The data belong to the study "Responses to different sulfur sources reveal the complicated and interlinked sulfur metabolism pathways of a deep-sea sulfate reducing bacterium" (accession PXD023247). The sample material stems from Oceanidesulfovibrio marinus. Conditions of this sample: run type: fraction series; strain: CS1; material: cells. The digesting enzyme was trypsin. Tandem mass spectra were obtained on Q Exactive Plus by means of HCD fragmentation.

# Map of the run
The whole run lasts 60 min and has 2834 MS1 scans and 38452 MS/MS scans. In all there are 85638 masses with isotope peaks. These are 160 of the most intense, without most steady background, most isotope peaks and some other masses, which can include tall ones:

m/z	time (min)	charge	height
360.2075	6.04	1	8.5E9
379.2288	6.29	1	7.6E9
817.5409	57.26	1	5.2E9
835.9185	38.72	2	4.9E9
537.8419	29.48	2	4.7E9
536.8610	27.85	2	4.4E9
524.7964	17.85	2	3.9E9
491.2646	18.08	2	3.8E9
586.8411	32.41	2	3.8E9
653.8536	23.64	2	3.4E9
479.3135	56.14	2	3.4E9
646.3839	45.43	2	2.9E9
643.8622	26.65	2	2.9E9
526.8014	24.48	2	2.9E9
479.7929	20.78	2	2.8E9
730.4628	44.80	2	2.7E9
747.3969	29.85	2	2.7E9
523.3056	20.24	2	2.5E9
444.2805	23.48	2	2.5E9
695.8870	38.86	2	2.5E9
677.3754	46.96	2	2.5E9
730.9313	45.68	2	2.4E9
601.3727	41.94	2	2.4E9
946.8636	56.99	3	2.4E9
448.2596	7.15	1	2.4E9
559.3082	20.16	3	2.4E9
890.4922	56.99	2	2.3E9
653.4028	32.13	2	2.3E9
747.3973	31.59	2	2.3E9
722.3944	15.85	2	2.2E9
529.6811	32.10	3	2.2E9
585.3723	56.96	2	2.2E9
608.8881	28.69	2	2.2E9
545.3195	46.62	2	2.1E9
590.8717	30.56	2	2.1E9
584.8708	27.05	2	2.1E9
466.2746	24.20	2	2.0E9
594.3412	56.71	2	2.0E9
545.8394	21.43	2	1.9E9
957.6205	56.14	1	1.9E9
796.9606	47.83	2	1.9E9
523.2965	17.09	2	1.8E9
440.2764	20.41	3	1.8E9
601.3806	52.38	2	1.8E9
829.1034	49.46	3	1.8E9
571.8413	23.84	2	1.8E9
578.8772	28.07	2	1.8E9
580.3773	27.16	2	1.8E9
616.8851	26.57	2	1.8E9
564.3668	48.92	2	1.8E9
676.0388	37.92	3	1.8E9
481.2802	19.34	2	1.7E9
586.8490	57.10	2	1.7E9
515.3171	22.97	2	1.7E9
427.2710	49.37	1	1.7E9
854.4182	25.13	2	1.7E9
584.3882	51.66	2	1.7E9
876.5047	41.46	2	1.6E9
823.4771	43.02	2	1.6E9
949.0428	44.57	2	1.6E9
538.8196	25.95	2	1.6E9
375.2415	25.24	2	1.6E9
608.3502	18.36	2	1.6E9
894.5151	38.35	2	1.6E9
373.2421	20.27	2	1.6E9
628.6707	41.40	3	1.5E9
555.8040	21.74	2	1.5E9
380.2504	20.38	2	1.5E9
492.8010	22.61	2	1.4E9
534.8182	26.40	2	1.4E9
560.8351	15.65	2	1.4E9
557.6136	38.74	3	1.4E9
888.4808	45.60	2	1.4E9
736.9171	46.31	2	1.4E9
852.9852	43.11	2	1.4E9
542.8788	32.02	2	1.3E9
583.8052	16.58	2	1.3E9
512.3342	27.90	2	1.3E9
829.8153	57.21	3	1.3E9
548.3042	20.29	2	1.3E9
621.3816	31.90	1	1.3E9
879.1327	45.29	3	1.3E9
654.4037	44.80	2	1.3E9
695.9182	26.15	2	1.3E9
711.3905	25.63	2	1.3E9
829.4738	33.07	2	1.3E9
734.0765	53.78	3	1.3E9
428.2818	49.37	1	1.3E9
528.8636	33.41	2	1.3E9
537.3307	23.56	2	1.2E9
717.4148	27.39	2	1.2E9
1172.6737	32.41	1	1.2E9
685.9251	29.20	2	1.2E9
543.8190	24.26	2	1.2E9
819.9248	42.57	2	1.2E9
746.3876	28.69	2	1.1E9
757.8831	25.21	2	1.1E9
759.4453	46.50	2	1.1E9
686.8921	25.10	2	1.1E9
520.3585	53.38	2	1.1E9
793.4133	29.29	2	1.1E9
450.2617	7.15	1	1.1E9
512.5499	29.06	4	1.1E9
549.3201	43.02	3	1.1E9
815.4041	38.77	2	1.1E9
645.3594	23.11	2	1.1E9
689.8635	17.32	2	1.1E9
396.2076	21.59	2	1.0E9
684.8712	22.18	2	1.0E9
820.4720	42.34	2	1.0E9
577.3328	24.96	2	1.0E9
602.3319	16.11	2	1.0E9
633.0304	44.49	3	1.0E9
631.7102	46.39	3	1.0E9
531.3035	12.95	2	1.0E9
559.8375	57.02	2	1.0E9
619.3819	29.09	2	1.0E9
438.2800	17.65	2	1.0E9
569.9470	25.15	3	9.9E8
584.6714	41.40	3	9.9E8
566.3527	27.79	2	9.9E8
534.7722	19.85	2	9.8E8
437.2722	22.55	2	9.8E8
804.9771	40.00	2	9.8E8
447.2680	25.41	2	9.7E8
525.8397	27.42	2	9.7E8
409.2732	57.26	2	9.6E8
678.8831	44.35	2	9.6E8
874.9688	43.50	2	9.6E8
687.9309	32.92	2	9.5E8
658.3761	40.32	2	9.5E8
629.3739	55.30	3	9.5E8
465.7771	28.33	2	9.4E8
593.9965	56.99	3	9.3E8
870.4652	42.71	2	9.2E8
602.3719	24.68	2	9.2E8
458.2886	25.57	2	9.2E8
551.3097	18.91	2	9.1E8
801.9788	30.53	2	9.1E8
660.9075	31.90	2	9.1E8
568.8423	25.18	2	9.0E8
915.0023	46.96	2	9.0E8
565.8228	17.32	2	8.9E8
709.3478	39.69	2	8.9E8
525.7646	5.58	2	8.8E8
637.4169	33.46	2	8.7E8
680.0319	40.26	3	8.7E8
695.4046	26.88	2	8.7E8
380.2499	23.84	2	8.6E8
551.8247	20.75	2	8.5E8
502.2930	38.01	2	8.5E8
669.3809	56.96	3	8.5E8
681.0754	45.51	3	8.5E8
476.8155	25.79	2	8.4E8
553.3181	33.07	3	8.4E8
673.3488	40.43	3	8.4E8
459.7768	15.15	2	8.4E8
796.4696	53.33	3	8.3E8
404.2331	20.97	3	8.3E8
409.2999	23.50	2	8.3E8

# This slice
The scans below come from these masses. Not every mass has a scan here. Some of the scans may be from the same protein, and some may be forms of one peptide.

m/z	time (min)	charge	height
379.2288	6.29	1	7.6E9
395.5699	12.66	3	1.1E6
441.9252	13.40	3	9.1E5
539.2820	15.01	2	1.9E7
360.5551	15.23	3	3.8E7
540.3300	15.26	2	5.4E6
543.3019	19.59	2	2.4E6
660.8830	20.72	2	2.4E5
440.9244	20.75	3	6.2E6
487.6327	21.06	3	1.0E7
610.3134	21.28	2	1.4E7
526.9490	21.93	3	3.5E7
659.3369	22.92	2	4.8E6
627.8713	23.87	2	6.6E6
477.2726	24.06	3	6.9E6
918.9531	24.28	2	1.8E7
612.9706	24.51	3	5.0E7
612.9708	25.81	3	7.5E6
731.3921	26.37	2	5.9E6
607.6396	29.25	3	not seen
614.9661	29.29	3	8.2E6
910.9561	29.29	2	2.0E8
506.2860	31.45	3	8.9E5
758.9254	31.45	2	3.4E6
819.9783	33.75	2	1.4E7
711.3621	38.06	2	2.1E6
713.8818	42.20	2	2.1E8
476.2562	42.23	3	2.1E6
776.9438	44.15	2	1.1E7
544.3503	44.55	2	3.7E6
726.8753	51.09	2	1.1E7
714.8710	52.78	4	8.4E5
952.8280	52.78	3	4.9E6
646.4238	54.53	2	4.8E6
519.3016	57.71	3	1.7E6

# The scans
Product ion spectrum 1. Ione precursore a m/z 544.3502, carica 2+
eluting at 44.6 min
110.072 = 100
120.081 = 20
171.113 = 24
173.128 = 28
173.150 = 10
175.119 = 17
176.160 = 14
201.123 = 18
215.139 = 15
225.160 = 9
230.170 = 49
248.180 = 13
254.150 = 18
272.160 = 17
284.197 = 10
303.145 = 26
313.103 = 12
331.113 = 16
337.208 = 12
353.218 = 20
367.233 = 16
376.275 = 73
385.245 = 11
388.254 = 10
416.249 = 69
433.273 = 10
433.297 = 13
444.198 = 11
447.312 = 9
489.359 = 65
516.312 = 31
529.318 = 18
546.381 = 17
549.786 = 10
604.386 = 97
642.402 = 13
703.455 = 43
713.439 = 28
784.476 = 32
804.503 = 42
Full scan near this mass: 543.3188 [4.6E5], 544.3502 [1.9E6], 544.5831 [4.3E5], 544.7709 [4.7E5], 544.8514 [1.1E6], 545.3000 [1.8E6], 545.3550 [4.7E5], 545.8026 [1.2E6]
Peptide: no confident match

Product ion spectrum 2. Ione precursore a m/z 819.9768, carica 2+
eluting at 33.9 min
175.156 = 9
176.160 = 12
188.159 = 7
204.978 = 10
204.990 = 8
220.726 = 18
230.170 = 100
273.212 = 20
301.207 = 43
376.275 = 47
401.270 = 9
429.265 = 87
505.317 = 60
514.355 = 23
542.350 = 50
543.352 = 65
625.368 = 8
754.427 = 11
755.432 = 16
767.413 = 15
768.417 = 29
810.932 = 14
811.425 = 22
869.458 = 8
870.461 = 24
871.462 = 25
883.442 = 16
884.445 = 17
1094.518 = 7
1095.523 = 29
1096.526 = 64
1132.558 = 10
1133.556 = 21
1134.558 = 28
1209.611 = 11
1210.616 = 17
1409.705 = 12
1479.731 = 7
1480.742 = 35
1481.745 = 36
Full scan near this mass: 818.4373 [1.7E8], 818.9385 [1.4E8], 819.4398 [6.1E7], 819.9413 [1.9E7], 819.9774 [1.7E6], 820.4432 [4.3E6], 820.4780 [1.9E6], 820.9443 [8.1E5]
Peptide: [TMT6plex]-TIEYINAASAK[TMT6plex] [60%]
Protein: Putative sulfate exporter family transporter (DQK91_12760, A0A6P1ZIS2), if the peptide is right
Fragment matches: {"376.275": "y1", "230.170": "whole tag"}

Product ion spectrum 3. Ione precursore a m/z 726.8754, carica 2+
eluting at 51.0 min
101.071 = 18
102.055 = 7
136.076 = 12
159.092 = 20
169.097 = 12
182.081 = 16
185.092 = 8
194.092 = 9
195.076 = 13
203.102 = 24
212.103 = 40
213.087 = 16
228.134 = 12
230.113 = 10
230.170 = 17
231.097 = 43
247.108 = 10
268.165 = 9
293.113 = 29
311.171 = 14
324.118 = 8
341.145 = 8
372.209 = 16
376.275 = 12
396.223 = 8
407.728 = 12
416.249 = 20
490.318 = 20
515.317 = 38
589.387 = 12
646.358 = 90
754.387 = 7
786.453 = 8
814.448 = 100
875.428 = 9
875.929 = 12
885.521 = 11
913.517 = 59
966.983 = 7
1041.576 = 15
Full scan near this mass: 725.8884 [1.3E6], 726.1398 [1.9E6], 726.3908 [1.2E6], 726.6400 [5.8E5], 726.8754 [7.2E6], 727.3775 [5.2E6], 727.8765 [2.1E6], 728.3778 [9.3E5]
Peptide: [TMT6plex]-WVMPAVQTEY [99%]
Protein: Putative sulfate exporter family transporter (DQK91_12760, A0A6P1ZIS2)
Fragment matches: {"182.081": "y1", "416.249": "b1", "515.317": "b2", "646.358": "b3", "814.448": "b5", "913.517": "b6", "1041.576": "b7", "293.113": "y2-H2O", "786.453": "a5", "885.521": "a6", "169.097": "int PA", "203.102": "int TE-CO", "212.103": "int QT-H2O", "213.087": "int TE-H2O", "228.134": "int VQ", "230.113": "int QT", "231.097": "int TE", "268.165": "int PAV", "396.223": "int PAVQ", "101.071": "Q immonium", "102.055": "E immonium", "136.076": "Y immonium", "159.092": "W immonium", "230.170": "whole tag"}

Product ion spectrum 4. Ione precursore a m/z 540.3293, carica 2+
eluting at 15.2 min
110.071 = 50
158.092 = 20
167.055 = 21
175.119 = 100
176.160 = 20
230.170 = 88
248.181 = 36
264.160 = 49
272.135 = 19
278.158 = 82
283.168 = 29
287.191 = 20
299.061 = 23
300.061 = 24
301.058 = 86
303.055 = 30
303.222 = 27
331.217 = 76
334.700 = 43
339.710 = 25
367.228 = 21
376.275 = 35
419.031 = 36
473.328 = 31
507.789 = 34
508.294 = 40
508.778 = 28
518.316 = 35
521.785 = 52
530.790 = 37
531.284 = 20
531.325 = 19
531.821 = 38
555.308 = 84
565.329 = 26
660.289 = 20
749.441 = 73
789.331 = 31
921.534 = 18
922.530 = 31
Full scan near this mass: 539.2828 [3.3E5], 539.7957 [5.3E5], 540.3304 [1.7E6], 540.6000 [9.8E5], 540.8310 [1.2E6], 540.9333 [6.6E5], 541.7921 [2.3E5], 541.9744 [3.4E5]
Peptide: [TMT6plex]-TPHLINR [98%]
Protein: Alpha/beta hydrolase (E8L03_12755, A0ABX6NGL7)
Fragment matches: {"175.119": "y1", "749.441": "y6", "331.217": "b1", "565.329": "b3", "339.710": "b4++", "158.092": "y1-NH3", "272.135": "y2-NH3", "303.222": "a1", "531.325": "precursor-H2O++", "531.821": "precursor-NH3++", "110.071": "H immonium", "230.170": "whole tag"}

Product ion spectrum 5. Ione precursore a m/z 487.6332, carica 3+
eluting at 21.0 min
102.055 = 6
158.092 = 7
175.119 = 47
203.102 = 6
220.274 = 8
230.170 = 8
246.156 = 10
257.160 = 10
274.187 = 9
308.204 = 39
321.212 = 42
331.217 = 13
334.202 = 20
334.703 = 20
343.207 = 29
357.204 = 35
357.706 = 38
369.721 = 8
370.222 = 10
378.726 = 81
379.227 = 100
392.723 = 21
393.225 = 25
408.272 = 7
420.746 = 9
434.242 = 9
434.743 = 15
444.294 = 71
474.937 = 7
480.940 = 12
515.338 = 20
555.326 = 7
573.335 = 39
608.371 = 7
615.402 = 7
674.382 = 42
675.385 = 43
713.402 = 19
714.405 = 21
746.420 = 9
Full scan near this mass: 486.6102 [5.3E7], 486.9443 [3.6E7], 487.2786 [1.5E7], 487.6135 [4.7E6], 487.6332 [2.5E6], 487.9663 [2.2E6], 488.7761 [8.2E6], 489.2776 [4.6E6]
Peptide: [TMT6plex]-IK[TMT6plex]DAVTEAR [35%]; or [TMT6plex]-AK[TMT6plex]EVEATVR [20%]
Protein: ABC transporter ATP-binding protein (E8L03_13535, A0ABX6NI43), if the peptide is right
Fragment matches, taking the likeliest candidate: {"175.119": "y1", "246.156": "y2", "408.272": "b3++", "608.371": "b7++", "158.092": "y1-NH3", "102.055": "E immonium", "230.170": "whole tag"}

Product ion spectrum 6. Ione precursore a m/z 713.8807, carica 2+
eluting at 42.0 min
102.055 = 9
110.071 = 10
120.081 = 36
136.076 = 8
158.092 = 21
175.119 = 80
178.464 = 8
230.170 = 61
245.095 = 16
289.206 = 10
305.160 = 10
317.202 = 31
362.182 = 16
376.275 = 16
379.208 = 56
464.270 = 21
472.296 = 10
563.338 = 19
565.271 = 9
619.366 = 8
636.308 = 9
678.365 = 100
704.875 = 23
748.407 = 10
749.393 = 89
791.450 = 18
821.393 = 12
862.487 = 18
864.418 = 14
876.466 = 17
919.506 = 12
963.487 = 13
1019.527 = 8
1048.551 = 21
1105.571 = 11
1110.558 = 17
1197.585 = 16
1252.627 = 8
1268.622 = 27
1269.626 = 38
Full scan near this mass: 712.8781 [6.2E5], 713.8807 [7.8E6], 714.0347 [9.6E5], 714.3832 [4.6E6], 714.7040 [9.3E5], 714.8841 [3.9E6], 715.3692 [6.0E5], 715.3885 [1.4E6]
Peptide: [TMT6plex]-SFVDIAGEGFR [99%]
Protein: Alpha/beta hydrolase (E8L03_12755, A0ABX6NGL7)
Fragment matches: {"175.119": "y1", "379.208": "y3", "565.271": "y5", "636.308": "y6", "749.393": "y7", "864.418": "y8", "963.487": "y9", "1110.558": "y10", "317.202": "b1", "464.270": "b2", "563.338": "b3", "678.365": "b4", "791.450": "b5", "862.487": "b6", "919.506": "b7", "1048.551": "b8", "1105.571": "b9", "158.092": "y1-NH3", "305.160": "y2-NH3", "362.182": "y3-NH3", "289.206": "a1", "704.875": "precursor-H2O++", "102.055": "E immonium", "120.081": "F immonium", "230.170": "whole tag"}
Further peaks fit a co-eluting peptide: [TMT6plex]-EIFEQPM[Oxidation]VVTNC[Carbamidomethyl]LTGR, charge 3, m/z 713.70; its peaks: b2 472.296, b3 619.366, b4 748.407, y7 821.393, b5 876.466, y9 1019.527

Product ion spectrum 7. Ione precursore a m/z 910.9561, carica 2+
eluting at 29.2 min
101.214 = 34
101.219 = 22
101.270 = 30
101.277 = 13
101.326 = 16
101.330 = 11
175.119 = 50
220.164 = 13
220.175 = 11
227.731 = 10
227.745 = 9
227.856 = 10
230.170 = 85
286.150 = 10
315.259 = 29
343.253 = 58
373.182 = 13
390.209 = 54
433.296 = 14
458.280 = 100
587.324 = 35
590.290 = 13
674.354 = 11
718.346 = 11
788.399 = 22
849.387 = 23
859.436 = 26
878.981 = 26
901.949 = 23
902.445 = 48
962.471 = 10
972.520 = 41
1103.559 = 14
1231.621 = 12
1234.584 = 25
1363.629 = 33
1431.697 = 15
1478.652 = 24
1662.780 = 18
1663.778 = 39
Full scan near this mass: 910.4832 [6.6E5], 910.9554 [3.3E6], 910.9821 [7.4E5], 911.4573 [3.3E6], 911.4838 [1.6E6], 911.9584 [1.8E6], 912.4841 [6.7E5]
Peptide: [TMT6plex]-IDESNAIMQAESQR [99%]
Protein: Putative sulfate exporter family transporter (DQK91_12760, A0A6P1ZIS2)
Fragment matches: {"175.119": "y1", "390.209": "y3", "590.290": "y5", "718.346": "y6", "849.387": "y7", "962.471": "y8", "1234.584": "y11", "1363.629": "y12", "1478.652": "y13", "343.253": "b1", "458.280": "b2", "587.324": "b3", "674.354": "b4", "788.399": "b5", "859.436": "b6", "972.520": "b7", "1103.559": "b8", "1231.621": "b9", "1431.697": "b11", "286.150": "y2-NH3", "373.182": "y3-NH3", "315.259": "a1", "901.949": "precursor-H2O++", "902.445": "precursor-NH3++", "230.170": "whole tag"}

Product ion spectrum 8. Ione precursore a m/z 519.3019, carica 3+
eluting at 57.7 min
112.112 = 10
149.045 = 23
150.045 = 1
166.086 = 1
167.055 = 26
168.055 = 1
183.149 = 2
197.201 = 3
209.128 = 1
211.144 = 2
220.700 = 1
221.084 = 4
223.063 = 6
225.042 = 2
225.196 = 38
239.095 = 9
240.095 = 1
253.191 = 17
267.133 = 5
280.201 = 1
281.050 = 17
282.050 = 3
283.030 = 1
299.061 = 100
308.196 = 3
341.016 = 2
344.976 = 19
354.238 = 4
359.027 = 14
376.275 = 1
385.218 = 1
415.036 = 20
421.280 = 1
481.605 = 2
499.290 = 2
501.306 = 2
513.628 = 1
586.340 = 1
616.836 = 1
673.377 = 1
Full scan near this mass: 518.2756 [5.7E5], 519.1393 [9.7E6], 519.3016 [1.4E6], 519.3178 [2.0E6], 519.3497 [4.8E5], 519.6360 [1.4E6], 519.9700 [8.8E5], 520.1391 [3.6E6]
Peptide: not identified

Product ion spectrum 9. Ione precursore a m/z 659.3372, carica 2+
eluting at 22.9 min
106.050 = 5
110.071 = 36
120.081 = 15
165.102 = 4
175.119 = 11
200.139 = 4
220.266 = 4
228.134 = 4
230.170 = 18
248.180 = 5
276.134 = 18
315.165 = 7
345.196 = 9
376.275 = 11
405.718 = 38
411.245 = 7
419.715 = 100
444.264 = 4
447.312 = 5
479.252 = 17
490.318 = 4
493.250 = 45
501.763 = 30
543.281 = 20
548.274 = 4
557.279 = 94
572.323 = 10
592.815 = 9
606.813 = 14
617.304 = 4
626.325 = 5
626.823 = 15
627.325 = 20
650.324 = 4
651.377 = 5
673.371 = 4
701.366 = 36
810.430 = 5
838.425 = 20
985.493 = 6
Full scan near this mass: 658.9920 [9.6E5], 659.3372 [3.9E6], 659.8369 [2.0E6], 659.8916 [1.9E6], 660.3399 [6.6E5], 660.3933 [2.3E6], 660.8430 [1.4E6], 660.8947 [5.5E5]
Peptide: [TMT6plex]-DVQEHFQVS [99%]
Protein: Phosphoenolpyruvate-protein phosphotransferase (ptsP, A0A6P1ZKA8)
Fragment matches: {"106.050": "y1", "617.304": "y5", "345.196": "b1", "444.264": "b2", "572.323": "b3", "701.366": "b4", "838.425": "b5", "419.715": "b5++", "985.493": "b6", "493.250": "b6++", "557.279": "b7++", "606.813": "b8++", "315.165": "y3-H2O", "548.274": "b7-H2O++", "673.371": "a4", "810.430": "a5", "650.324": "precursor-H2O++", "200.139": "int VQ-CO", "228.134": "int VQ", "276.134": "int FQ", "110.071": "H immonium", "120.081": "F immonium", "230.170": "whole tag"}

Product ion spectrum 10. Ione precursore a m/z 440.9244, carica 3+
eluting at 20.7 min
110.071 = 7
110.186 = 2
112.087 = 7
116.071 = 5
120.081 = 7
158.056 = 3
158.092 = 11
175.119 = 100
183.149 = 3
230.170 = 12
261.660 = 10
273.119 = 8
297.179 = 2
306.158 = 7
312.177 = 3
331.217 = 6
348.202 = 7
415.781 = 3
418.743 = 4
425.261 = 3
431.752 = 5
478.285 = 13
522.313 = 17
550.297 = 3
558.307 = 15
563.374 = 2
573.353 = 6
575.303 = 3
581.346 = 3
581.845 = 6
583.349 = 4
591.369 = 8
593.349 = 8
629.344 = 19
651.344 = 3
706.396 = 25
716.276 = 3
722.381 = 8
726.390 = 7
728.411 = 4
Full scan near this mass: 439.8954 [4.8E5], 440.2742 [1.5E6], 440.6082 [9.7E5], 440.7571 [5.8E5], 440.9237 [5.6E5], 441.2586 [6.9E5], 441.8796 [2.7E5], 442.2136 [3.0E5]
Peptide: [TMT6plex]-GGVDAVAPLHR [99%]
Protein: Iron-regulated protein (E8L03_17135, A0ABX6NIU8)
Fragment matches: {"175.119": "y1", "312.177": "y2", "425.261": "y3", "522.313": "y4", "261.660": "y4++", "593.349": "y5", "297.179": "y5++", "558.307": "b4", "629.344": "b5", "728.411": "b6", "158.092": "y1-NH3", "348.202": "int PLH", "110.071": "H immonium", "112.087": "R-NH3 immonium", "230.170": "whole tag"}

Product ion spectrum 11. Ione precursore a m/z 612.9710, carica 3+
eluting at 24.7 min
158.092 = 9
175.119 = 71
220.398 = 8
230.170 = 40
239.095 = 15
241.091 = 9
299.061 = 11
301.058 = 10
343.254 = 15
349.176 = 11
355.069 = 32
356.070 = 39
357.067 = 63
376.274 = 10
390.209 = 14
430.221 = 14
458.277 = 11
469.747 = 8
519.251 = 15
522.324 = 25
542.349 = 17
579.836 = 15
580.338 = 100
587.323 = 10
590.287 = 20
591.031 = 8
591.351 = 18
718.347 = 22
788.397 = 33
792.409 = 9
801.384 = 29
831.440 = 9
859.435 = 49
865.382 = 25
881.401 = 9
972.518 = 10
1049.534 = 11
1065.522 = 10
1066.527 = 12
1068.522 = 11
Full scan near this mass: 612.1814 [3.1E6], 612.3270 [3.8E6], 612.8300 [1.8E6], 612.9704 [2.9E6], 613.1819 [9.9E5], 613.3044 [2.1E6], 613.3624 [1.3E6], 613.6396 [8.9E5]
Relative to scan 7, the neutral mass is about 15.99 Da heavier. The peaks in common include that scan's b3, b5, b6, b7, y1, y3, y5 and y6. Shifted by that mass: that scan's y7 to 865.382.
Peptide: [TMT6plex]-IDESNAIM[Oxidation]QAESQR [99%]
Protein: Putative sulfate exporter family transporter (DQK91_12760, A0A6P1ZIS2)
Fragment matches: {"175.119": "y1", "390.209": "y3", "519.251": "y4", "590.287": "y5", "718.347": "y6", "865.382": "y7", "343.254": "b1", "458.277": "b2", "587.323": "b3", "788.397": "b5", "859.435": "b6", "972.518": "b7", "158.092": "y1-NH3", "801.384": "y7-CH4SO", "831.440": "a6", "230.170": "whole tag"}

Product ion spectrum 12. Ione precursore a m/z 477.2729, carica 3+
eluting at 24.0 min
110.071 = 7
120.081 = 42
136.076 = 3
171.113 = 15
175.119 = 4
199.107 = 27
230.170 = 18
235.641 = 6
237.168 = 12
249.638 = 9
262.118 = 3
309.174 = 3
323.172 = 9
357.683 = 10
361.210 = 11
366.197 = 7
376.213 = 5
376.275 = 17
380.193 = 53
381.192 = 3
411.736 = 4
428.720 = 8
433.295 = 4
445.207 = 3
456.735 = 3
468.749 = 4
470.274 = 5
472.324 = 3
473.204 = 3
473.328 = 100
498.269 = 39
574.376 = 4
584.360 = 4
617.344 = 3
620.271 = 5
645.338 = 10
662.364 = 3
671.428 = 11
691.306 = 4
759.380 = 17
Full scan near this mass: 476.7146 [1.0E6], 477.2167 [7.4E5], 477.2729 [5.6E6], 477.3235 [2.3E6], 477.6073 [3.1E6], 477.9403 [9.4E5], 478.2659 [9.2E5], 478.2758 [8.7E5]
Peptide: [TMT6plex]-MHFNPTPK[TMT6plex] [99%]
Protein: Potassium channel protein (DQK91_07160, A0A6P1ZLY7)
Fragment matches: {"376.275": "y1", "473.328": "y2", "237.168": "y2++", "574.376": "y3", "671.428": "y4", "361.210": "b1", "498.269": "b2", "249.638": "b2++", "645.338": "b3", "323.172": "b3++", "759.380": "b4", "380.193": "b4++", "428.720": "b5++", "470.274": "a2", "617.344": "a3", "171.113": "int PT-CO", "199.107": "int PT", "262.118": "int FN", "110.071": "H immonium", "120.081": "F immonium", "230.170": "whole tag"}

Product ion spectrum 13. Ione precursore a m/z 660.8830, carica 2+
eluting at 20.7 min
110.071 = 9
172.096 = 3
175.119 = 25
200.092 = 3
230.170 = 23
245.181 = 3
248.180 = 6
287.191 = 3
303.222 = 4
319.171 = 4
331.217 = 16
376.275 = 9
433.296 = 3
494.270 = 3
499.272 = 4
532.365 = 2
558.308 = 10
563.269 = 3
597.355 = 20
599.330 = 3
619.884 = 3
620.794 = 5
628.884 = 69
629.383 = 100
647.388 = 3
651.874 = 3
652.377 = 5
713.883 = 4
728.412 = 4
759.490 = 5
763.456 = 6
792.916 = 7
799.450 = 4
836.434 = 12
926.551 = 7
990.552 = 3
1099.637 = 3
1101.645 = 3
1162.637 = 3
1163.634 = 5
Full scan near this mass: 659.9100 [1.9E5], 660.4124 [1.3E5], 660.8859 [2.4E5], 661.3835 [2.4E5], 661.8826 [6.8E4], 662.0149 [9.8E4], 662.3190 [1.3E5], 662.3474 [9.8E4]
The same neutral mass as scan 10, at another charge and at about the same time. The peaks in common include that scan's b4, b6 and y1.
Peptide: [TMT6plex]-GGVDAVAPLHR [99%]
Protein: Iron-regulated protein (E8L03_17135, A0ABX6NIU8)
Fragment matches: {"175.119": "y1", "763.456": "y7", "287.191": "b1", "558.308": "b4", "728.412": "b6", "799.450": "b7", "651.874": "precursor-H2O++", "110.071": "H immonium", "230.170": "whole tag"}

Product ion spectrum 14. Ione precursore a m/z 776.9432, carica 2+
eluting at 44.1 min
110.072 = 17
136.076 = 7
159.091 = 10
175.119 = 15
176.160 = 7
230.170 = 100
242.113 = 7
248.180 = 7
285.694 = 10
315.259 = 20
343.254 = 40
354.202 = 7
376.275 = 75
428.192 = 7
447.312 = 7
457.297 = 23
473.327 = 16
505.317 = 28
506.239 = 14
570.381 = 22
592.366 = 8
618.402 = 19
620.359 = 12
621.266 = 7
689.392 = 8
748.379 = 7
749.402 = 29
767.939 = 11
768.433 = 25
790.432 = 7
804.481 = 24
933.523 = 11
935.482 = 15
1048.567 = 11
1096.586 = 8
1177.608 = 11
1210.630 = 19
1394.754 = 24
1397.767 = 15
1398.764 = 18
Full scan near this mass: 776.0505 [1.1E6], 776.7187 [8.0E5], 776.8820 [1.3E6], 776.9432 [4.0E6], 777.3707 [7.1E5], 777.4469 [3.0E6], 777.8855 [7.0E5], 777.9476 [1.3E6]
Peptide: [TMT6plex]-LNYEWIEK[TMT6plex] [99%]
Protein: MarR family transcriptional regulator (E8L03_17655, A0ABX6NKS4)
Fragment matches: {"376.275": "y1", "505.317": "y2", "618.402": "y3", "804.481": "y4", "933.523": "y5", "1096.586": "y6", "1210.630": "y7", "343.254": "b1", "457.297": "b2", "620.359": "b3", "749.402": "b4", "935.482": "b5", "1048.567": "b6", "1177.608": "b7", "315.259": "a1", "592.366": "a3", "767.939": "precursor-H2O++", "768.433": "precursor-NH3++", "136.076": "Y immonium", "159.091": "W immonium", "230.170": "whole tag"}

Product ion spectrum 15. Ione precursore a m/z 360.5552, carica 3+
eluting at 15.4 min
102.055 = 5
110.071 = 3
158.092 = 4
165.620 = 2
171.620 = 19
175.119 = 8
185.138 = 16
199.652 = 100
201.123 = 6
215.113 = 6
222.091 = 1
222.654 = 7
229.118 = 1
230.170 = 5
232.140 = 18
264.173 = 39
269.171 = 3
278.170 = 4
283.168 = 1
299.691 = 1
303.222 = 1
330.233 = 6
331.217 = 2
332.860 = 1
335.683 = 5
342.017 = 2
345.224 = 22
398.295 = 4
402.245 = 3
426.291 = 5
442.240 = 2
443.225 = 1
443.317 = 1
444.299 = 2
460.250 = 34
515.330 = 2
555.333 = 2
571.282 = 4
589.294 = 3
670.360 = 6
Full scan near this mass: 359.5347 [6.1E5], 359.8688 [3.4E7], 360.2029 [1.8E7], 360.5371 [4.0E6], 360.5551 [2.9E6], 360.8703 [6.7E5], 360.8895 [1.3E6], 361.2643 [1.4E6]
Peptide: [TMT6plex]-TPHLINR [90%]
Protein: Alpha/beta hydrolase (E8L03_12755, A0ABX6NGL7)
Fragment matches: {"175.119": "y1", "402.245": "y3", "515.330": "y4", "331.217": "b1", "283.168": "b3++", "158.092": "y1-NH3", "303.222": "a1", "110.071": "H immonium", "230.170": "whole tag"}

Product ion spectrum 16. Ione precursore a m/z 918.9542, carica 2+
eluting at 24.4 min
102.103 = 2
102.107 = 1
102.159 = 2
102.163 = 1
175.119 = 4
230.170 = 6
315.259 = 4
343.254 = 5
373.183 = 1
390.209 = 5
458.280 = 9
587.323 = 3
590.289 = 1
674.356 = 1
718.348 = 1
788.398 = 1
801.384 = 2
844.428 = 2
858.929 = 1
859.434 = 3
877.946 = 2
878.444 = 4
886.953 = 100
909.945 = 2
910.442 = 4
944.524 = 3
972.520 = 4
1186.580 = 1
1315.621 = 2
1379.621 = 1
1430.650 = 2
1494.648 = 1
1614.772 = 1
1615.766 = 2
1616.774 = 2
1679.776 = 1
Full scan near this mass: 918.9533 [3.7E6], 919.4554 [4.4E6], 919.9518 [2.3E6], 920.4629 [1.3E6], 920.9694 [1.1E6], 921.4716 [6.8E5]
Same neutral mass as scan 11, at another charge and at about the same time. Recurring here: scan 11's b3, b5, b6, b7, y1, y3, y5 and y6.
Peptide: [TMT6plex]-IDESNAIM[Oxidation]QAESQR [99%]
Protein: Putative sulfate exporter family transporter (DQK91_12760, A0A6P1ZIS2)
Fragment matches: {"175.119": "y1", "390.209": "y3", "590.289": "y5", "718.348": "y6", "1379.621": "y12", "1494.648": "y13", "343.254": "b1", "458.280": "b2", "587.323": "b3", "674.356": "b4", "788.398": "b5", "859.434": "b6", "972.520": "b7", "373.183": "y3-NH3", "801.384": "y7-CH4SO", "1186.580": "y11-CH4SO", "1315.621": "y12-CH4SO", "1430.650": "y13-CH4SO", "315.259": "a1", "944.524": "a7", "886.953": "precursor-CH4SO++", "909.945": "precursor-H2O++", "910.442": "precursor-NH3++", "230.170": "whole tag"}

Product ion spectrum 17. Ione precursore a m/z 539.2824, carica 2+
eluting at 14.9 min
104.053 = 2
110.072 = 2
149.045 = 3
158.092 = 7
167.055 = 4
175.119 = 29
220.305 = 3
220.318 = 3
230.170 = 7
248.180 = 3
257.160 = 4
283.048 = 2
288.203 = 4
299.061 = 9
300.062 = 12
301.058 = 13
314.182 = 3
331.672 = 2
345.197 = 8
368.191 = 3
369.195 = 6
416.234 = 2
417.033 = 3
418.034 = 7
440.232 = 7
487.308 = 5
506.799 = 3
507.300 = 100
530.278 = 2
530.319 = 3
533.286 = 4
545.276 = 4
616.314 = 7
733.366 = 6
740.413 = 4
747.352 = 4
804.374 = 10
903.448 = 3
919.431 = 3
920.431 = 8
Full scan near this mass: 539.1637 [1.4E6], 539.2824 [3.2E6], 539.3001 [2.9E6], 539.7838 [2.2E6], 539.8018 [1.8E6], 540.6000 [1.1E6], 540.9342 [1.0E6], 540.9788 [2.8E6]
Peptide: [TMT6plex]-DAEAMGVR [99%]
Protein: TIGR01777 family protein (E8L03_17015, A0ABX6NIP3)
Fragment matches: {"175.119": "y1", "533.286": "y5", "331.672": "y6++", "733.366": "y7", "345.197": "b1", "416.234": "b2", "545.276": "b3", "616.314": "b4", "747.352": "b5", "804.374": "b6", "903.448": "b7", "158.092": "y1-NH3", "257.160": "y2-NH3", "314.182": "y3-NH3", "530.278": "precursor-H2O++", "104.053": "M immonium", "230.170": "whole tag"}

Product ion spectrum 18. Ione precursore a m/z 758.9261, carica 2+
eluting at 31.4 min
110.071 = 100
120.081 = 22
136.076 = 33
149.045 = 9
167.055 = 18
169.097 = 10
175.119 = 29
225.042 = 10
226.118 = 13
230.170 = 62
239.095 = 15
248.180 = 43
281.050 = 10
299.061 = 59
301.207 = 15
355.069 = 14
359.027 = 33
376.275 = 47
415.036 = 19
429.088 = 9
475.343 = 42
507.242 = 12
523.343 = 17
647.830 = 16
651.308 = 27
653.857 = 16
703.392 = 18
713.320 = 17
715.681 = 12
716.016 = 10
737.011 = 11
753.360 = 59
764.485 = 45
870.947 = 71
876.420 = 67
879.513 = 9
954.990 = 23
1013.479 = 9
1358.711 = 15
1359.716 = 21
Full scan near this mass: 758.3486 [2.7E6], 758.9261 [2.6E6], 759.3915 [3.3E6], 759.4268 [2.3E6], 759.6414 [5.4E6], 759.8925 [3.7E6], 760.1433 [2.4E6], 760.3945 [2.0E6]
Peptide: [TMT6plex]-ASSYN[Deamidated]QIFK[TMT6plex] [99%]
Protein: Putative sulfate exporter family transporter (DQK91_12760, A0A6P1ZIS2)
Fragment matches: {"376.275": "y1", "523.343": "y2", "764.485": "y4", "879.513": "y5", "301.207": "b1", "753.360": "b5", "120.081": "F immonium", "136.076": "Y immonium", "230.170": "whole tag"}

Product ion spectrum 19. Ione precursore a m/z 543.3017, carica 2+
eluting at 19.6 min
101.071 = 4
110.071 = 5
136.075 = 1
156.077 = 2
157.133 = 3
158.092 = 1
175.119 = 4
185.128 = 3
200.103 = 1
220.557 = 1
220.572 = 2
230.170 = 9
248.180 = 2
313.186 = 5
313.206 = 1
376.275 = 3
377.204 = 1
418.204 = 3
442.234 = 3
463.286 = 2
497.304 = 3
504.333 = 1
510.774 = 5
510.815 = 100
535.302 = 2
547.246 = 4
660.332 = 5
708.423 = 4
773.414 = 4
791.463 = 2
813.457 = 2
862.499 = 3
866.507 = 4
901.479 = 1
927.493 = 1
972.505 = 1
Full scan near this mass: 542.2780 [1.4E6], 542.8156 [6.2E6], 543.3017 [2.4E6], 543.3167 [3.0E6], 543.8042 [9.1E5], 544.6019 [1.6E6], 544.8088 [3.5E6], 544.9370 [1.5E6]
Peptide: IAQLLEGGER [99%]
Protein: XdhC family protein (DQK91_11385, A0A6P1ZHF5)
Fragment matches: {"175.119": "y1", "418.204": "y4", "547.246": "y5", "660.332": "y6", "773.414": "y7", "901.479": "y8", "972.505": "y9", "185.128": "b2", "313.186": "b3", "158.092": "y1-NH3", "442.234": "y8-H2O++", "157.133": "a2", "101.071": "Q immonium"}

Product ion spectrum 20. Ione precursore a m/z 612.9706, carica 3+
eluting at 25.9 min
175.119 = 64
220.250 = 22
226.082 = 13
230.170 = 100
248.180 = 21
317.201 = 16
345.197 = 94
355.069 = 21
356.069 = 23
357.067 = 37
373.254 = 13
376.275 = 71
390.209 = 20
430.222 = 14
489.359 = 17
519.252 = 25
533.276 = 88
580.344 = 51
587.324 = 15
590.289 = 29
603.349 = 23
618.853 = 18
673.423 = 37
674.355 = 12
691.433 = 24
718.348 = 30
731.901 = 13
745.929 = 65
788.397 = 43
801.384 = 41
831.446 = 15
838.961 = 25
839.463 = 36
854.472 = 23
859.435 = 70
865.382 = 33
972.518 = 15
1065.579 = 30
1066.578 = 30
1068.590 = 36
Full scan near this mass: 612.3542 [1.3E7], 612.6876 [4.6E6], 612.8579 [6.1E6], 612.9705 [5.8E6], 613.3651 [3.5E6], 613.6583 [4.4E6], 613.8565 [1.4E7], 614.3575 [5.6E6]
Same precursor as scan 11. Recurring here: that scan's b6, b7, y1, y3, y4, y5, y6 and y7.
Peptide: [TMT6plex]-IDESNAIM[Oxidation]QAESQR [98%]
Protein: Putative sulfate exporter family transporter (DQK91_12760, A0A6P1ZIS2)
Fragment matches: {"175.119": "y1", "390.209": "y3", "519.252": "y4", "590.289": "y5", "718.348": "y6", "865.382": "y7", "587.324": "b3", "674.355": "b4", "788.397": "b5", "859.435": "b6", "972.518": "b7", "801.384": "y7-CH4SO", "230.170": "whole tag"}

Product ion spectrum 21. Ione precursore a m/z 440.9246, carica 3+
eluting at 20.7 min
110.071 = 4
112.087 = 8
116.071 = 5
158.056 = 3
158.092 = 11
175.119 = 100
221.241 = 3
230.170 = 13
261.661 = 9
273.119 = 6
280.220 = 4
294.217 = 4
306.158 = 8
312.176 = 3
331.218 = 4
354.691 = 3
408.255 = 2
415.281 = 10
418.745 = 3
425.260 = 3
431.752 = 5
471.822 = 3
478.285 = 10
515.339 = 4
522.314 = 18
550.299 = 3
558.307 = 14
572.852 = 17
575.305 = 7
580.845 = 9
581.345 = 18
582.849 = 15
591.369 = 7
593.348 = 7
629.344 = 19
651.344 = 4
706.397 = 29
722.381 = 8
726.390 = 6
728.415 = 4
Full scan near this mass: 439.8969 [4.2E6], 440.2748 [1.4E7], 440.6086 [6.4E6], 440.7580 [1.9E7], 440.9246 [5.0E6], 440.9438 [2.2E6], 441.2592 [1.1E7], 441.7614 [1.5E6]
The same neutral mass as scan 13, at another charge and at about the same time. The peaks in common include that scan's b4, b6 and y1.
Peptide: [TMT6plex]-GGVDAVAPLHR [99%]
Protein: Iron-regulated protein (E8L03_17135, A0ABX6NIU8)
Fragment matches: {"175.119": "y1", "312.176": "y2", "425.260": "y3", "522.314": "y4", "261.661": "y4++", "593.348": "y5", "558.307": "b4", "629.344": "b5", "728.415": "b6", "158.092": "y1-NH3", "110.071": "H immonium", "112.087": "R-NH3 immonium", "230.170": "whole tag"}

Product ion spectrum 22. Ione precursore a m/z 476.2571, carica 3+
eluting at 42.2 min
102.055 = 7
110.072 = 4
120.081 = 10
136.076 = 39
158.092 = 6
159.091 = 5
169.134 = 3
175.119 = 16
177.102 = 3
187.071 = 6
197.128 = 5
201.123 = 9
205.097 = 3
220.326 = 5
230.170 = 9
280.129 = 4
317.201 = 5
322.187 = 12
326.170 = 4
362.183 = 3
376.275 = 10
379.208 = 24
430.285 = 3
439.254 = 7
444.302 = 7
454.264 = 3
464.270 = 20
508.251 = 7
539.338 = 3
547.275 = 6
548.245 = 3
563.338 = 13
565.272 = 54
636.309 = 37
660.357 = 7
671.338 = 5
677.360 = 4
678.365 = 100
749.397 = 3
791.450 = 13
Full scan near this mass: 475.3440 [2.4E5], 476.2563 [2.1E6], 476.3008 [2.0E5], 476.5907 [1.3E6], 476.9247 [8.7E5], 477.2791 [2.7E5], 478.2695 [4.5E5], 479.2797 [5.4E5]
The same neutral mass as scan 6, at another charge and at about the same time. Shared peaks include scan 6's b3, b4, b5, y1, y3, y5, y6 and y7.
Peptide: [TMT6plex]-SFVDIAGEGFR [99%]
Protein: Alpha/beta hydrolase (E8L03_12755, A0ABX6NGL7)
Fragment matches: {"175.119": "y1", "322.187": "y2", "379.208": "y3", "508.251": "y4", "565.272": "y5", "636.309": "y6", "749.397": "y7", "317.201": "b1", "464.270": "b2", "563.338": "b3", "678.365": "b4", "791.450": "b5", "158.092": "y1-NH3", "362.183": "y3-NH3", "548.245": "y5-NH3", "660.357": "b4-H2O", "177.102": "int GF-CO", "187.071": "int GE", "205.097": "int GF", "102.055": "E immonium", "120.081": "F immonium", "230.170": "whole tag"}

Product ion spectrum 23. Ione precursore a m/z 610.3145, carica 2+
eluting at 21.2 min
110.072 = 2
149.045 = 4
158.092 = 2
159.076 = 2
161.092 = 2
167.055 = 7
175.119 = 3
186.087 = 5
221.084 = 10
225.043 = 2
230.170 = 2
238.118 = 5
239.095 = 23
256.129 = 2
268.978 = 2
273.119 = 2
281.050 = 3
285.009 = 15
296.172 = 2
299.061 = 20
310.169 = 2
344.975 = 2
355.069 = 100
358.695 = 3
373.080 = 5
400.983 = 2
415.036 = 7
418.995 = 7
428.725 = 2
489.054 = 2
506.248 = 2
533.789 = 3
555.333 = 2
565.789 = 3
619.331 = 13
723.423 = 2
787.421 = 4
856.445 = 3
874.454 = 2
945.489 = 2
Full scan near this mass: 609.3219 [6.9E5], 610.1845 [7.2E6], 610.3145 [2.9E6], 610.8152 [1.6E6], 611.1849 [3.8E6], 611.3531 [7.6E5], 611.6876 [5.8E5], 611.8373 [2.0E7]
Peptide: [TMT6plex]-M[Oxidation]ELPASANAA [90%]
Protein: Alpha/beta hydrolase (E8L03_12755, A0ABX6NGL7)
Fragment matches: {"161.092": "y2", "506.248": "b2", "619.331": "b3", "787.421": "b5", "874.454": "b6", "945.489": "b7", "555.333": "b3-CH4SO", "723.423": "b5-CH4SO", "856.445": "b6-H2O", "230.170": "whole tag"}

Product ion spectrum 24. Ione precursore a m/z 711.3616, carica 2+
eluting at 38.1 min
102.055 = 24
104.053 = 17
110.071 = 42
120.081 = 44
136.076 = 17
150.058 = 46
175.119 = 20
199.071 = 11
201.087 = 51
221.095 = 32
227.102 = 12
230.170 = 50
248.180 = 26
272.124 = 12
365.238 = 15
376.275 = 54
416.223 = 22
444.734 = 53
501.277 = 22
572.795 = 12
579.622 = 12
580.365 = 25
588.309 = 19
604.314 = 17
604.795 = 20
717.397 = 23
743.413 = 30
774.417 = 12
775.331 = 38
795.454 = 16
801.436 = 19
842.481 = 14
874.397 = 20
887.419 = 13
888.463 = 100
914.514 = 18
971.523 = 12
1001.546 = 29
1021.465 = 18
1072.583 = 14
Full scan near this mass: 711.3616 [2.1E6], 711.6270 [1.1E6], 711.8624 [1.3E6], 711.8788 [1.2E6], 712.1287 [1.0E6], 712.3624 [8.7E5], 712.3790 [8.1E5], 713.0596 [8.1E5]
Peptide: [TMT6plex]-SEGTIGGGLAEAM [99%]
Protein: XdhC family protein (DQK91_11385, A0A6P1ZHF5)
Fragment matches: {"150.058": "y1", "221.095": "y2", "604.314": "b4", "717.397": "b5", "774.417": "b6", "888.463": "b8", "1001.546": "b9", "1072.583": "b10", "272.124": "int AEA", "102.055": "E immonium", "104.053": "M immonium", "230.170": "whole tag"}

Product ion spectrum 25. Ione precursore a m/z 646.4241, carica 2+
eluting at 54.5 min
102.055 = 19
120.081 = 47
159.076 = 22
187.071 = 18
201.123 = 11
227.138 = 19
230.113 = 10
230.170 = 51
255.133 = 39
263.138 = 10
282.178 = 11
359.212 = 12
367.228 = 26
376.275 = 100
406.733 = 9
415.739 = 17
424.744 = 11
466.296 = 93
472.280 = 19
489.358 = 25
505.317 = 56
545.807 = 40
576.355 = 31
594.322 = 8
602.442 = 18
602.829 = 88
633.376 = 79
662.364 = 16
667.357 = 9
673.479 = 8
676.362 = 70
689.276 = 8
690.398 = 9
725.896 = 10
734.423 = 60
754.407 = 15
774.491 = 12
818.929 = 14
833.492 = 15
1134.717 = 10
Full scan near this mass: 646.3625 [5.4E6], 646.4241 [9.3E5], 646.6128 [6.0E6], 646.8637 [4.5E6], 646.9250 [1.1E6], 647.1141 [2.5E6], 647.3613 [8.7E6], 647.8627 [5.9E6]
Peptide: [TMT6plex]-EFLALLK[TMT6plex] [99%]
Protein: ABC transporter permease (E8L03_19685, A0ABX6NK17)
Fragment matches: {"376.275": "y1", "489.358": "y2", "602.442": "y3", "673.479": "y4", "359.212": "b1", "690.398": "b4", "102.055": "E immonium", "120.081": "F immonium", "230.170": "whole tag"}

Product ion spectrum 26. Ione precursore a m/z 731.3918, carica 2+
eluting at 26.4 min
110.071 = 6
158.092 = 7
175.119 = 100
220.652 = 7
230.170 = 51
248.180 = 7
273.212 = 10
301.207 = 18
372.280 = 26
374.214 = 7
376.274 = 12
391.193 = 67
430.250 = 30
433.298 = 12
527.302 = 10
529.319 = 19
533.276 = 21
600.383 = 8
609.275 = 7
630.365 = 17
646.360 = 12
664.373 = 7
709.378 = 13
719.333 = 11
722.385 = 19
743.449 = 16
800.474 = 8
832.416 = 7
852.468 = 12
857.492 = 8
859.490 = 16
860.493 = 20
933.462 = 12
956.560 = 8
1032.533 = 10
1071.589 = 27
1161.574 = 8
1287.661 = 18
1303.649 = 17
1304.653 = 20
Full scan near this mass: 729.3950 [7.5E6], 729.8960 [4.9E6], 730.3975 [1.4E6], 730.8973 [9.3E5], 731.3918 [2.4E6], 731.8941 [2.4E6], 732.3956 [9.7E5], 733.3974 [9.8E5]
Peptide: [TMT6plex]-AEVTLGGVDTDR [99%]
Protein: NAD(P)/FAD-dependent oxidoreductase (E8L03_11125, A0ABX6NGP9)
Fragment matches: {"175.119": "y1", "391.193": "y3", "719.333": "y7", "832.416": "y8", "933.462": "y9", "1032.533": "y10", "1161.574": "y11", "301.207": "b1", "430.250": "b2", "529.319": "b3", "630.365": "b4", "743.449": "b5", "800.474": "b6", "857.492": "b7", "956.560": "b8", "1071.589": "b9", "1287.661": "b11", "158.092": "y1-NH3", "273.212": "a1", "722.385": "precursor-H2O++", "230.170": "whole tag"}

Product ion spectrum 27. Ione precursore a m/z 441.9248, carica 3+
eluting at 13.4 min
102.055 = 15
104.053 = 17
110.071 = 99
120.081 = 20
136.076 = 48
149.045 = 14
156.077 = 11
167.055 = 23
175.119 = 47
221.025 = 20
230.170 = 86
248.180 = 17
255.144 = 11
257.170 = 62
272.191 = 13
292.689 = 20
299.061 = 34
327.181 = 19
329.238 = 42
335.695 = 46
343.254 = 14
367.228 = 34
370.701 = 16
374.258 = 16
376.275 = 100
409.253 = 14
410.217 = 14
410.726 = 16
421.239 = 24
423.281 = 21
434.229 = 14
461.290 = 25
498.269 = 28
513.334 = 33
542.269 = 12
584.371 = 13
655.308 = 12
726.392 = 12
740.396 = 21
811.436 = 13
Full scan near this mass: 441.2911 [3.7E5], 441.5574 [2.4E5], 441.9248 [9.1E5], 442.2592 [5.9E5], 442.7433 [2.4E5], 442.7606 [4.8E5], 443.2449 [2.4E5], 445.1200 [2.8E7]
Peptide: [TMT6plex]-HMLEAHK[TMT6plex] [99%]
Protein: Alpha/beta hydrolase (E8L03_12755, A0ABX6NGL7)
Fragment matches: {"376.275": "y1", "513.334": "y2", "257.170": "y2++", "584.371": "y3", "292.689": "y3++", "367.228": "b1", "498.269": "b2", "740.396": "b4", "370.701": "b4++", "811.436": "b5", "102.055": "E immonium", "104.053": "M immonium", "110.071": "H immonium", "230.170": "whole tag"}

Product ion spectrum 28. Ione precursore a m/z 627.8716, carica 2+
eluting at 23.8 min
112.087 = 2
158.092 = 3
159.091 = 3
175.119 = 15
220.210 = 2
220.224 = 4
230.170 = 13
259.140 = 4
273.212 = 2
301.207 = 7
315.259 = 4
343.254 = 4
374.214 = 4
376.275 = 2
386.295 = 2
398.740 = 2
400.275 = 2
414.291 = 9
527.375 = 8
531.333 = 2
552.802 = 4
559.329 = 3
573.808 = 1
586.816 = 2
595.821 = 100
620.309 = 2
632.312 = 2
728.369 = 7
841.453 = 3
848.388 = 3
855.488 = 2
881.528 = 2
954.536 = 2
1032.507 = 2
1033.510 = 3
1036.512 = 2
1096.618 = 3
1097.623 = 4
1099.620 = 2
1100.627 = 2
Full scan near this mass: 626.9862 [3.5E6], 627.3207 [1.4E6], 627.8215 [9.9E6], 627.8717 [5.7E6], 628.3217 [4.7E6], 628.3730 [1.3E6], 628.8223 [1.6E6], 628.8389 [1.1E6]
Peptide: [TMT6plex]-AIIPAGEAQR [99%]
Protein: Iron-regulated protein (E8L03_17135, A0ABX6NIU8)
Fragment matches: {"175.119": "y1", "374.214": "y3", "728.369": "y7", "841.453": "y8", "954.536": "y9", "301.207": "b1", "414.291": "b2", "527.375": "b3", "881.528": "b7", "158.092": "y1-NH3", "273.212": "a1", "386.295": "a2", "112.087": "R-NH3 immonium", "230.170": "whole tag"}

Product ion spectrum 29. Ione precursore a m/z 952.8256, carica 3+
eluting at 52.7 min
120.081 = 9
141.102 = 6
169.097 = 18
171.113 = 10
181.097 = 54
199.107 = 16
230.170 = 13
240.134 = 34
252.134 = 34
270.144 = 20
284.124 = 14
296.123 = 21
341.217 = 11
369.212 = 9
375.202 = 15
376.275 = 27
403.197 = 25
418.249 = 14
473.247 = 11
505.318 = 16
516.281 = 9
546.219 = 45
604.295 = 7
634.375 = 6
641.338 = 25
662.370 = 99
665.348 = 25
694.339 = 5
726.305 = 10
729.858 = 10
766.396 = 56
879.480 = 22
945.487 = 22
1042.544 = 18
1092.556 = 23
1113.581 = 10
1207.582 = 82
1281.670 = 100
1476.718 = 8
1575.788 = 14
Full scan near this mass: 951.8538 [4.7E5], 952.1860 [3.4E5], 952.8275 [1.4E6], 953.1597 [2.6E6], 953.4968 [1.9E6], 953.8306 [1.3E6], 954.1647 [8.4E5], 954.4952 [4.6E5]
Peptide: [TMT6plex]-STPFPGEFDPTAVPAAYITC[Carbamidomethyl]EK[TMT6plex] [99%]
Protein: Alpha/beta hydrolase (E8L03_12755, A0ABX6NGL7)
Fragment matches: {"376.275": "y1", "505.318": "y2", "665.348": "y3", "766.396": "y4", "879.480": "y5", "1042.544": "y6", "1113.581": "y7", "1281.670": "y9", "641.338": "y9++", "418.249": "b2", "662.370": "b4", "945.487": "b7", "1092.556": "b8", "1207.582": "b9", "1476.718": "b12", "1575.788": "b13", "634.375": "a4", "141.102": "int PA-CO", "169.097": "int PA", "171.113": "int AV", "181.097": "int TP-H2O", "199.107": "int TP", "240.134": "int PAA", "252.134": "int PTA-H2O", "270.144": "int PTA", "284.124": "int PGE", "369.212": "int PTAV", "403.197": "int PAAY", "516.281": "int PAAYI", "546.219": "int PGEFD", "120.081": "F immonium", "230.170": "whole tag"}

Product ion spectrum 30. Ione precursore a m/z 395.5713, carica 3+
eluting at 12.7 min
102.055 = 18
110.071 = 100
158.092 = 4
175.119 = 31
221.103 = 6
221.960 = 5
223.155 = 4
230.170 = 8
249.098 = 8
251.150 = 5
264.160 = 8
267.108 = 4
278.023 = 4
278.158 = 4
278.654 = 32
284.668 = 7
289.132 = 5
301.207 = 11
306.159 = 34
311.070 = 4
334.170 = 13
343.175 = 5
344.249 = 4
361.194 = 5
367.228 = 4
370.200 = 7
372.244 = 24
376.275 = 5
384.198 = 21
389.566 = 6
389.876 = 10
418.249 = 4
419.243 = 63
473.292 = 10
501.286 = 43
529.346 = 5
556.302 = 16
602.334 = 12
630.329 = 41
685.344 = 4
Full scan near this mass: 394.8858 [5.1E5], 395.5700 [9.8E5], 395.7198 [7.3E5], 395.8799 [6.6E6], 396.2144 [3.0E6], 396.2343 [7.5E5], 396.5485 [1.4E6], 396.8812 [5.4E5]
Peptide: [TMT6plex]-TSHTGILAR [95%]
Protein: Phosphoenolpyruvate-protein phosphotransferase (ptsP, A0A6P1ZKA8)
Fragment matches: {"175.119": "y1", "529.346": "y5", "418.249": "b2", "278.158": "b3++", "158.092": "y1-NH3", "389.566": "precursor-H2O+++", "110.071": "H immonium", "230.170": "whole tag"}

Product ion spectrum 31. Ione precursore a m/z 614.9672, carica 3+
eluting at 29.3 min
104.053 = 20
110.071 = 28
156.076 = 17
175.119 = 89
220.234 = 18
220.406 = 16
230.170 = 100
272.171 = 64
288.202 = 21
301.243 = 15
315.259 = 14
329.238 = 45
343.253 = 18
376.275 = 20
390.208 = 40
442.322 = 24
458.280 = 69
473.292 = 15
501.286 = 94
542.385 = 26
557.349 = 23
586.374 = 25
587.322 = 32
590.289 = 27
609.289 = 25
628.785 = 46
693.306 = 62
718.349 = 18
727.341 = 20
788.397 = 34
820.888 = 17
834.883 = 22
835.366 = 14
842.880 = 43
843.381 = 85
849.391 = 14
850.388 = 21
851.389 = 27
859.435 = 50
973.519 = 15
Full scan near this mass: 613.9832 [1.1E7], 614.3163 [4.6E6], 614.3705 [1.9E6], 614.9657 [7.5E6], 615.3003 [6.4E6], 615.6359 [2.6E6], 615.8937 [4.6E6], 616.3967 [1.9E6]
Peptide: no peptide assigned

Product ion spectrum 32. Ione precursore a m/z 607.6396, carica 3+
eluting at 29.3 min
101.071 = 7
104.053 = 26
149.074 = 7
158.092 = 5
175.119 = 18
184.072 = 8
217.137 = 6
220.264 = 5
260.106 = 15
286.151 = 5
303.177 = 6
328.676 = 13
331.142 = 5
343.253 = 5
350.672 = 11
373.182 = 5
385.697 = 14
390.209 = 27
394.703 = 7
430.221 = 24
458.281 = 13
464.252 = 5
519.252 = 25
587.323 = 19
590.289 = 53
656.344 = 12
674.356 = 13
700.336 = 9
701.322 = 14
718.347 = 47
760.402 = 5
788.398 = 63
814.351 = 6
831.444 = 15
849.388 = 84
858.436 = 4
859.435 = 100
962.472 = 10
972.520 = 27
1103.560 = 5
The same neutral mass as scan 7, in a different charge state and at about the same time. Shared peaks include that scan's b7, b8, y1, y3, y5, y6, y7 and y8.
Peptide: [TMT6plex]-IDESNAIMQAESQR [99%]
Protein: Putative sulfate exporter family transporter (DQK91_12760, A0A6P1ZIS2)
Fragment matches: {"175.119": "y1", "303.177": "y2", "390.209": "y3", "519.252": "y4", "590.289": "y5", "718.347": "y6", "849.388": "y7", "962.472": "y8", "343.253": "b1", "458.281": "b2", "587.323": "b3", "674.356": "b4", "788.398": "b5", "859.435": "b6", "972.520": "b7", "1103.560": "b8", "158.092": "y1-NH3", "286.151": "y2-NH3", "373.182": "y3-NH3", "700.336": "y6-H2O", "701.322": "y6-NH3", "350.672": "y6-H2O++", "656.344": "b4-H2O", "760.402": "a5", "831.444": "a6", "260.106": "int MQ", "331.142": "int MQA", "101.071": "Q immonium", "104.053": "M immonium"}

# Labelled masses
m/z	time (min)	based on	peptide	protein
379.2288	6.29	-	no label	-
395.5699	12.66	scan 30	[TMT6plex]-TSHTGILAR	ptsP
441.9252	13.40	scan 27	[TMT6plex]-HMLEAHK[TMT6plex]	Alpha/beta hydrolase (A0ABX6NGL7)
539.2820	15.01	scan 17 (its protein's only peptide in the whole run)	[TMT6plex]-DAEAMGVR	TIGR01777 family protein (A0ABX6NIP3) (rests on one peptide)
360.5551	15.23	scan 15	[TMT6plex]-TPHLINR	Alpha/beta hydrolase (A0ABX6NGL7)
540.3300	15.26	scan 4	[TMT6plex]-TPHLINR	Alpha/beta hydrolase (A0ABX6NGL7)
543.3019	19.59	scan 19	IAQLLEGGER	XdhC family protein (A0A6P1ZHF5)
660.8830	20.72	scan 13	[TMT6plex]-GGVDAVAPLHR	Iron-regulated protein (A0ABX6NIU8)
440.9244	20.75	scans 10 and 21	[TMT6plex]-GGVDAVAPLHR	Iron-regulated protein (A0ABX6NIU8)
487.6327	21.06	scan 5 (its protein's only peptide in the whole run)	[TMT6plex]-IK[TMT6plex]DAVTEAR (only a guess)	ABC transporter ATP-binding protein (A0ABX6NI43), if the peptide is right (rests on one peptide)
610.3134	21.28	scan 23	[TMT6plex]-M[Oxidation]ELPASANAA	Alpha/beta hydrolase (A0ABX6NGL7)
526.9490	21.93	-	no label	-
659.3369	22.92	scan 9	[TMT6plex]-DVQEHFQVS	ptsP
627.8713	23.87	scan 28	[TMT6plex]-AIIPAGEAQR	Iron-regulated protein (A0ABX6NIU8)
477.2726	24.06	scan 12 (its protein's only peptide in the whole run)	[TMT6plex]-MHFNPTPK[TMT6plex]	Potassium channel protein (A0A6P1ZLY7) (rests on one peptide)
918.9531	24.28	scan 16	[TMT6plex]-IDESNAIM[Oxidation]QAESQR	Putative sulfate exporter family transporter (A0A6P1ZIS2)
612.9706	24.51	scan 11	[TMT6plex]-IDESNAIM[Oxidation]QAESQR	Putative sulfate exporter family transporter (A0A6P1ZIS2)
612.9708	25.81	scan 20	[TMT6plex]-IDESNAIM[Oxidation]QAESQR	Putative sulfate exporter family transporter (A0A6P1ZIS2)
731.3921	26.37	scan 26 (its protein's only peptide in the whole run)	[TMT6plex]-AEVTLGGVDTDR	NAD(P)/FAD-dependent oxidoreductase (A0ABX6NGP9) (rests on one peptide)
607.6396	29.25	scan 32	[TMT6plex]-IDESNAIMQAESQR	Putative sulfate exporter family transporter (A0A6P1ZIS2)
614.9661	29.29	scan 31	no label	-
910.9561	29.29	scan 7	[TMT6plex]-IDESNAIMQAESQR	Putative sulfate exporter family transporter (A0A6P1ZIS2)
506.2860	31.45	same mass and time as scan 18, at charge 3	[TMT6plex]-ASSYN[Deamidated]QIFK[TMT6plex]	Putative sulfate exporter family transporter (A0A6P1ZIS2)
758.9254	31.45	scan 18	[TMT6plex]-ASSYN[Deamidated]QIFK[TMT6plex]	Putative sulfate exporter family transporter (A0A6P1ZIS2)
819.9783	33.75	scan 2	[TMT6plex]-TIEYINAASAK[TMT6plex] (uncertain)	Putative sulfate exporter family transporter (A0A6P1ZIS2), if the peptide is right
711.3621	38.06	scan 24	[TMT6plex]-SEGTIGGGLAEAM	XdhC family protein (A0A6P1ZHF5)
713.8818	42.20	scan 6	[TMT6plex]-SFVDIAGEGFR	Alpha/beta hydrolase (A0ABX6NGL7)
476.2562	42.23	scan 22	[TMT6plex]-SFVDIAGEGFR	Alpha/beta hydrolase (A0ABX6NGL7)
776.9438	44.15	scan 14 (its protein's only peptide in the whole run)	[TMT6plex]-LNYEWIEK[TMT6plex]	MarR family transcriptional regulator (A0ABX6NKS4) (rests on one peptide)
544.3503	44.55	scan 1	no label	-
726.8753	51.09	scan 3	[TMT6plex]-WVMPAVQTEY	Putative sulfate exporter family transporter (A0A6P1ZIS2)
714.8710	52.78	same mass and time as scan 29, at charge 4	[TMT6plex]-STPFPGEFDPTAVPAAYITC[Carbamidomethyl]EK[TMT6plex]	Alpha/beta hydrolase (A0ABX6NGL7)
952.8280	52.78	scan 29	[TMT6plex]-STPFPGEFDPTAVPAAYITC[Carbamidomethyl]EK[TMT6plex]	Alpha/beta hydrolase (A0ABX6NGL7)
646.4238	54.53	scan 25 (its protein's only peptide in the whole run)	[TMT6plex]-EFLALLK[TMT6plex]	ABC transporter permease (A0ABX6NK17) (rests on one peptide)
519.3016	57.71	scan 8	no label	-

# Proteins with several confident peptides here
- Scans 3, 7, 11, 16, 18, 20 and 32: 3 peptides of Putative sulfate exporter family transporter (DQK91_12760, A0A6P1ZIS2). These scans cover residues 33-46, 168-176 and 252-261 of its 556 residues. Scan 2 may belong here too.
- Scans 4, 6, 15, 22, 23, 27 and 29: 5 peptides of Alpha/beta hydrolase (E8L03_12755, A0ABX6NGL7). These scans cover residues 90-96, 110-127, 164-185 and 232-241 of its 241 residues.
- Scans 9 and 30: 2 peptides of Phosphoenolpyruvate-protein phosphotransferase (ptsP, A0A6P1ZKA8). These scans cover residues 193-201 and 557-565 of its 597 residues.
- Scans 10, 13, 21 and 28: 2 peptides of Iron-regulated protein (E8L03_17135, A0ABX6NIU8). These scans cover residues 227-237 and 243-252 of its 483 residues.
- Scans 19 and 24: 2 peptides of XdhC family protein (DQK91_11385, A0A6P1ZHF5). These scans cover residues 28-37 and 66-78 of its 378 residues.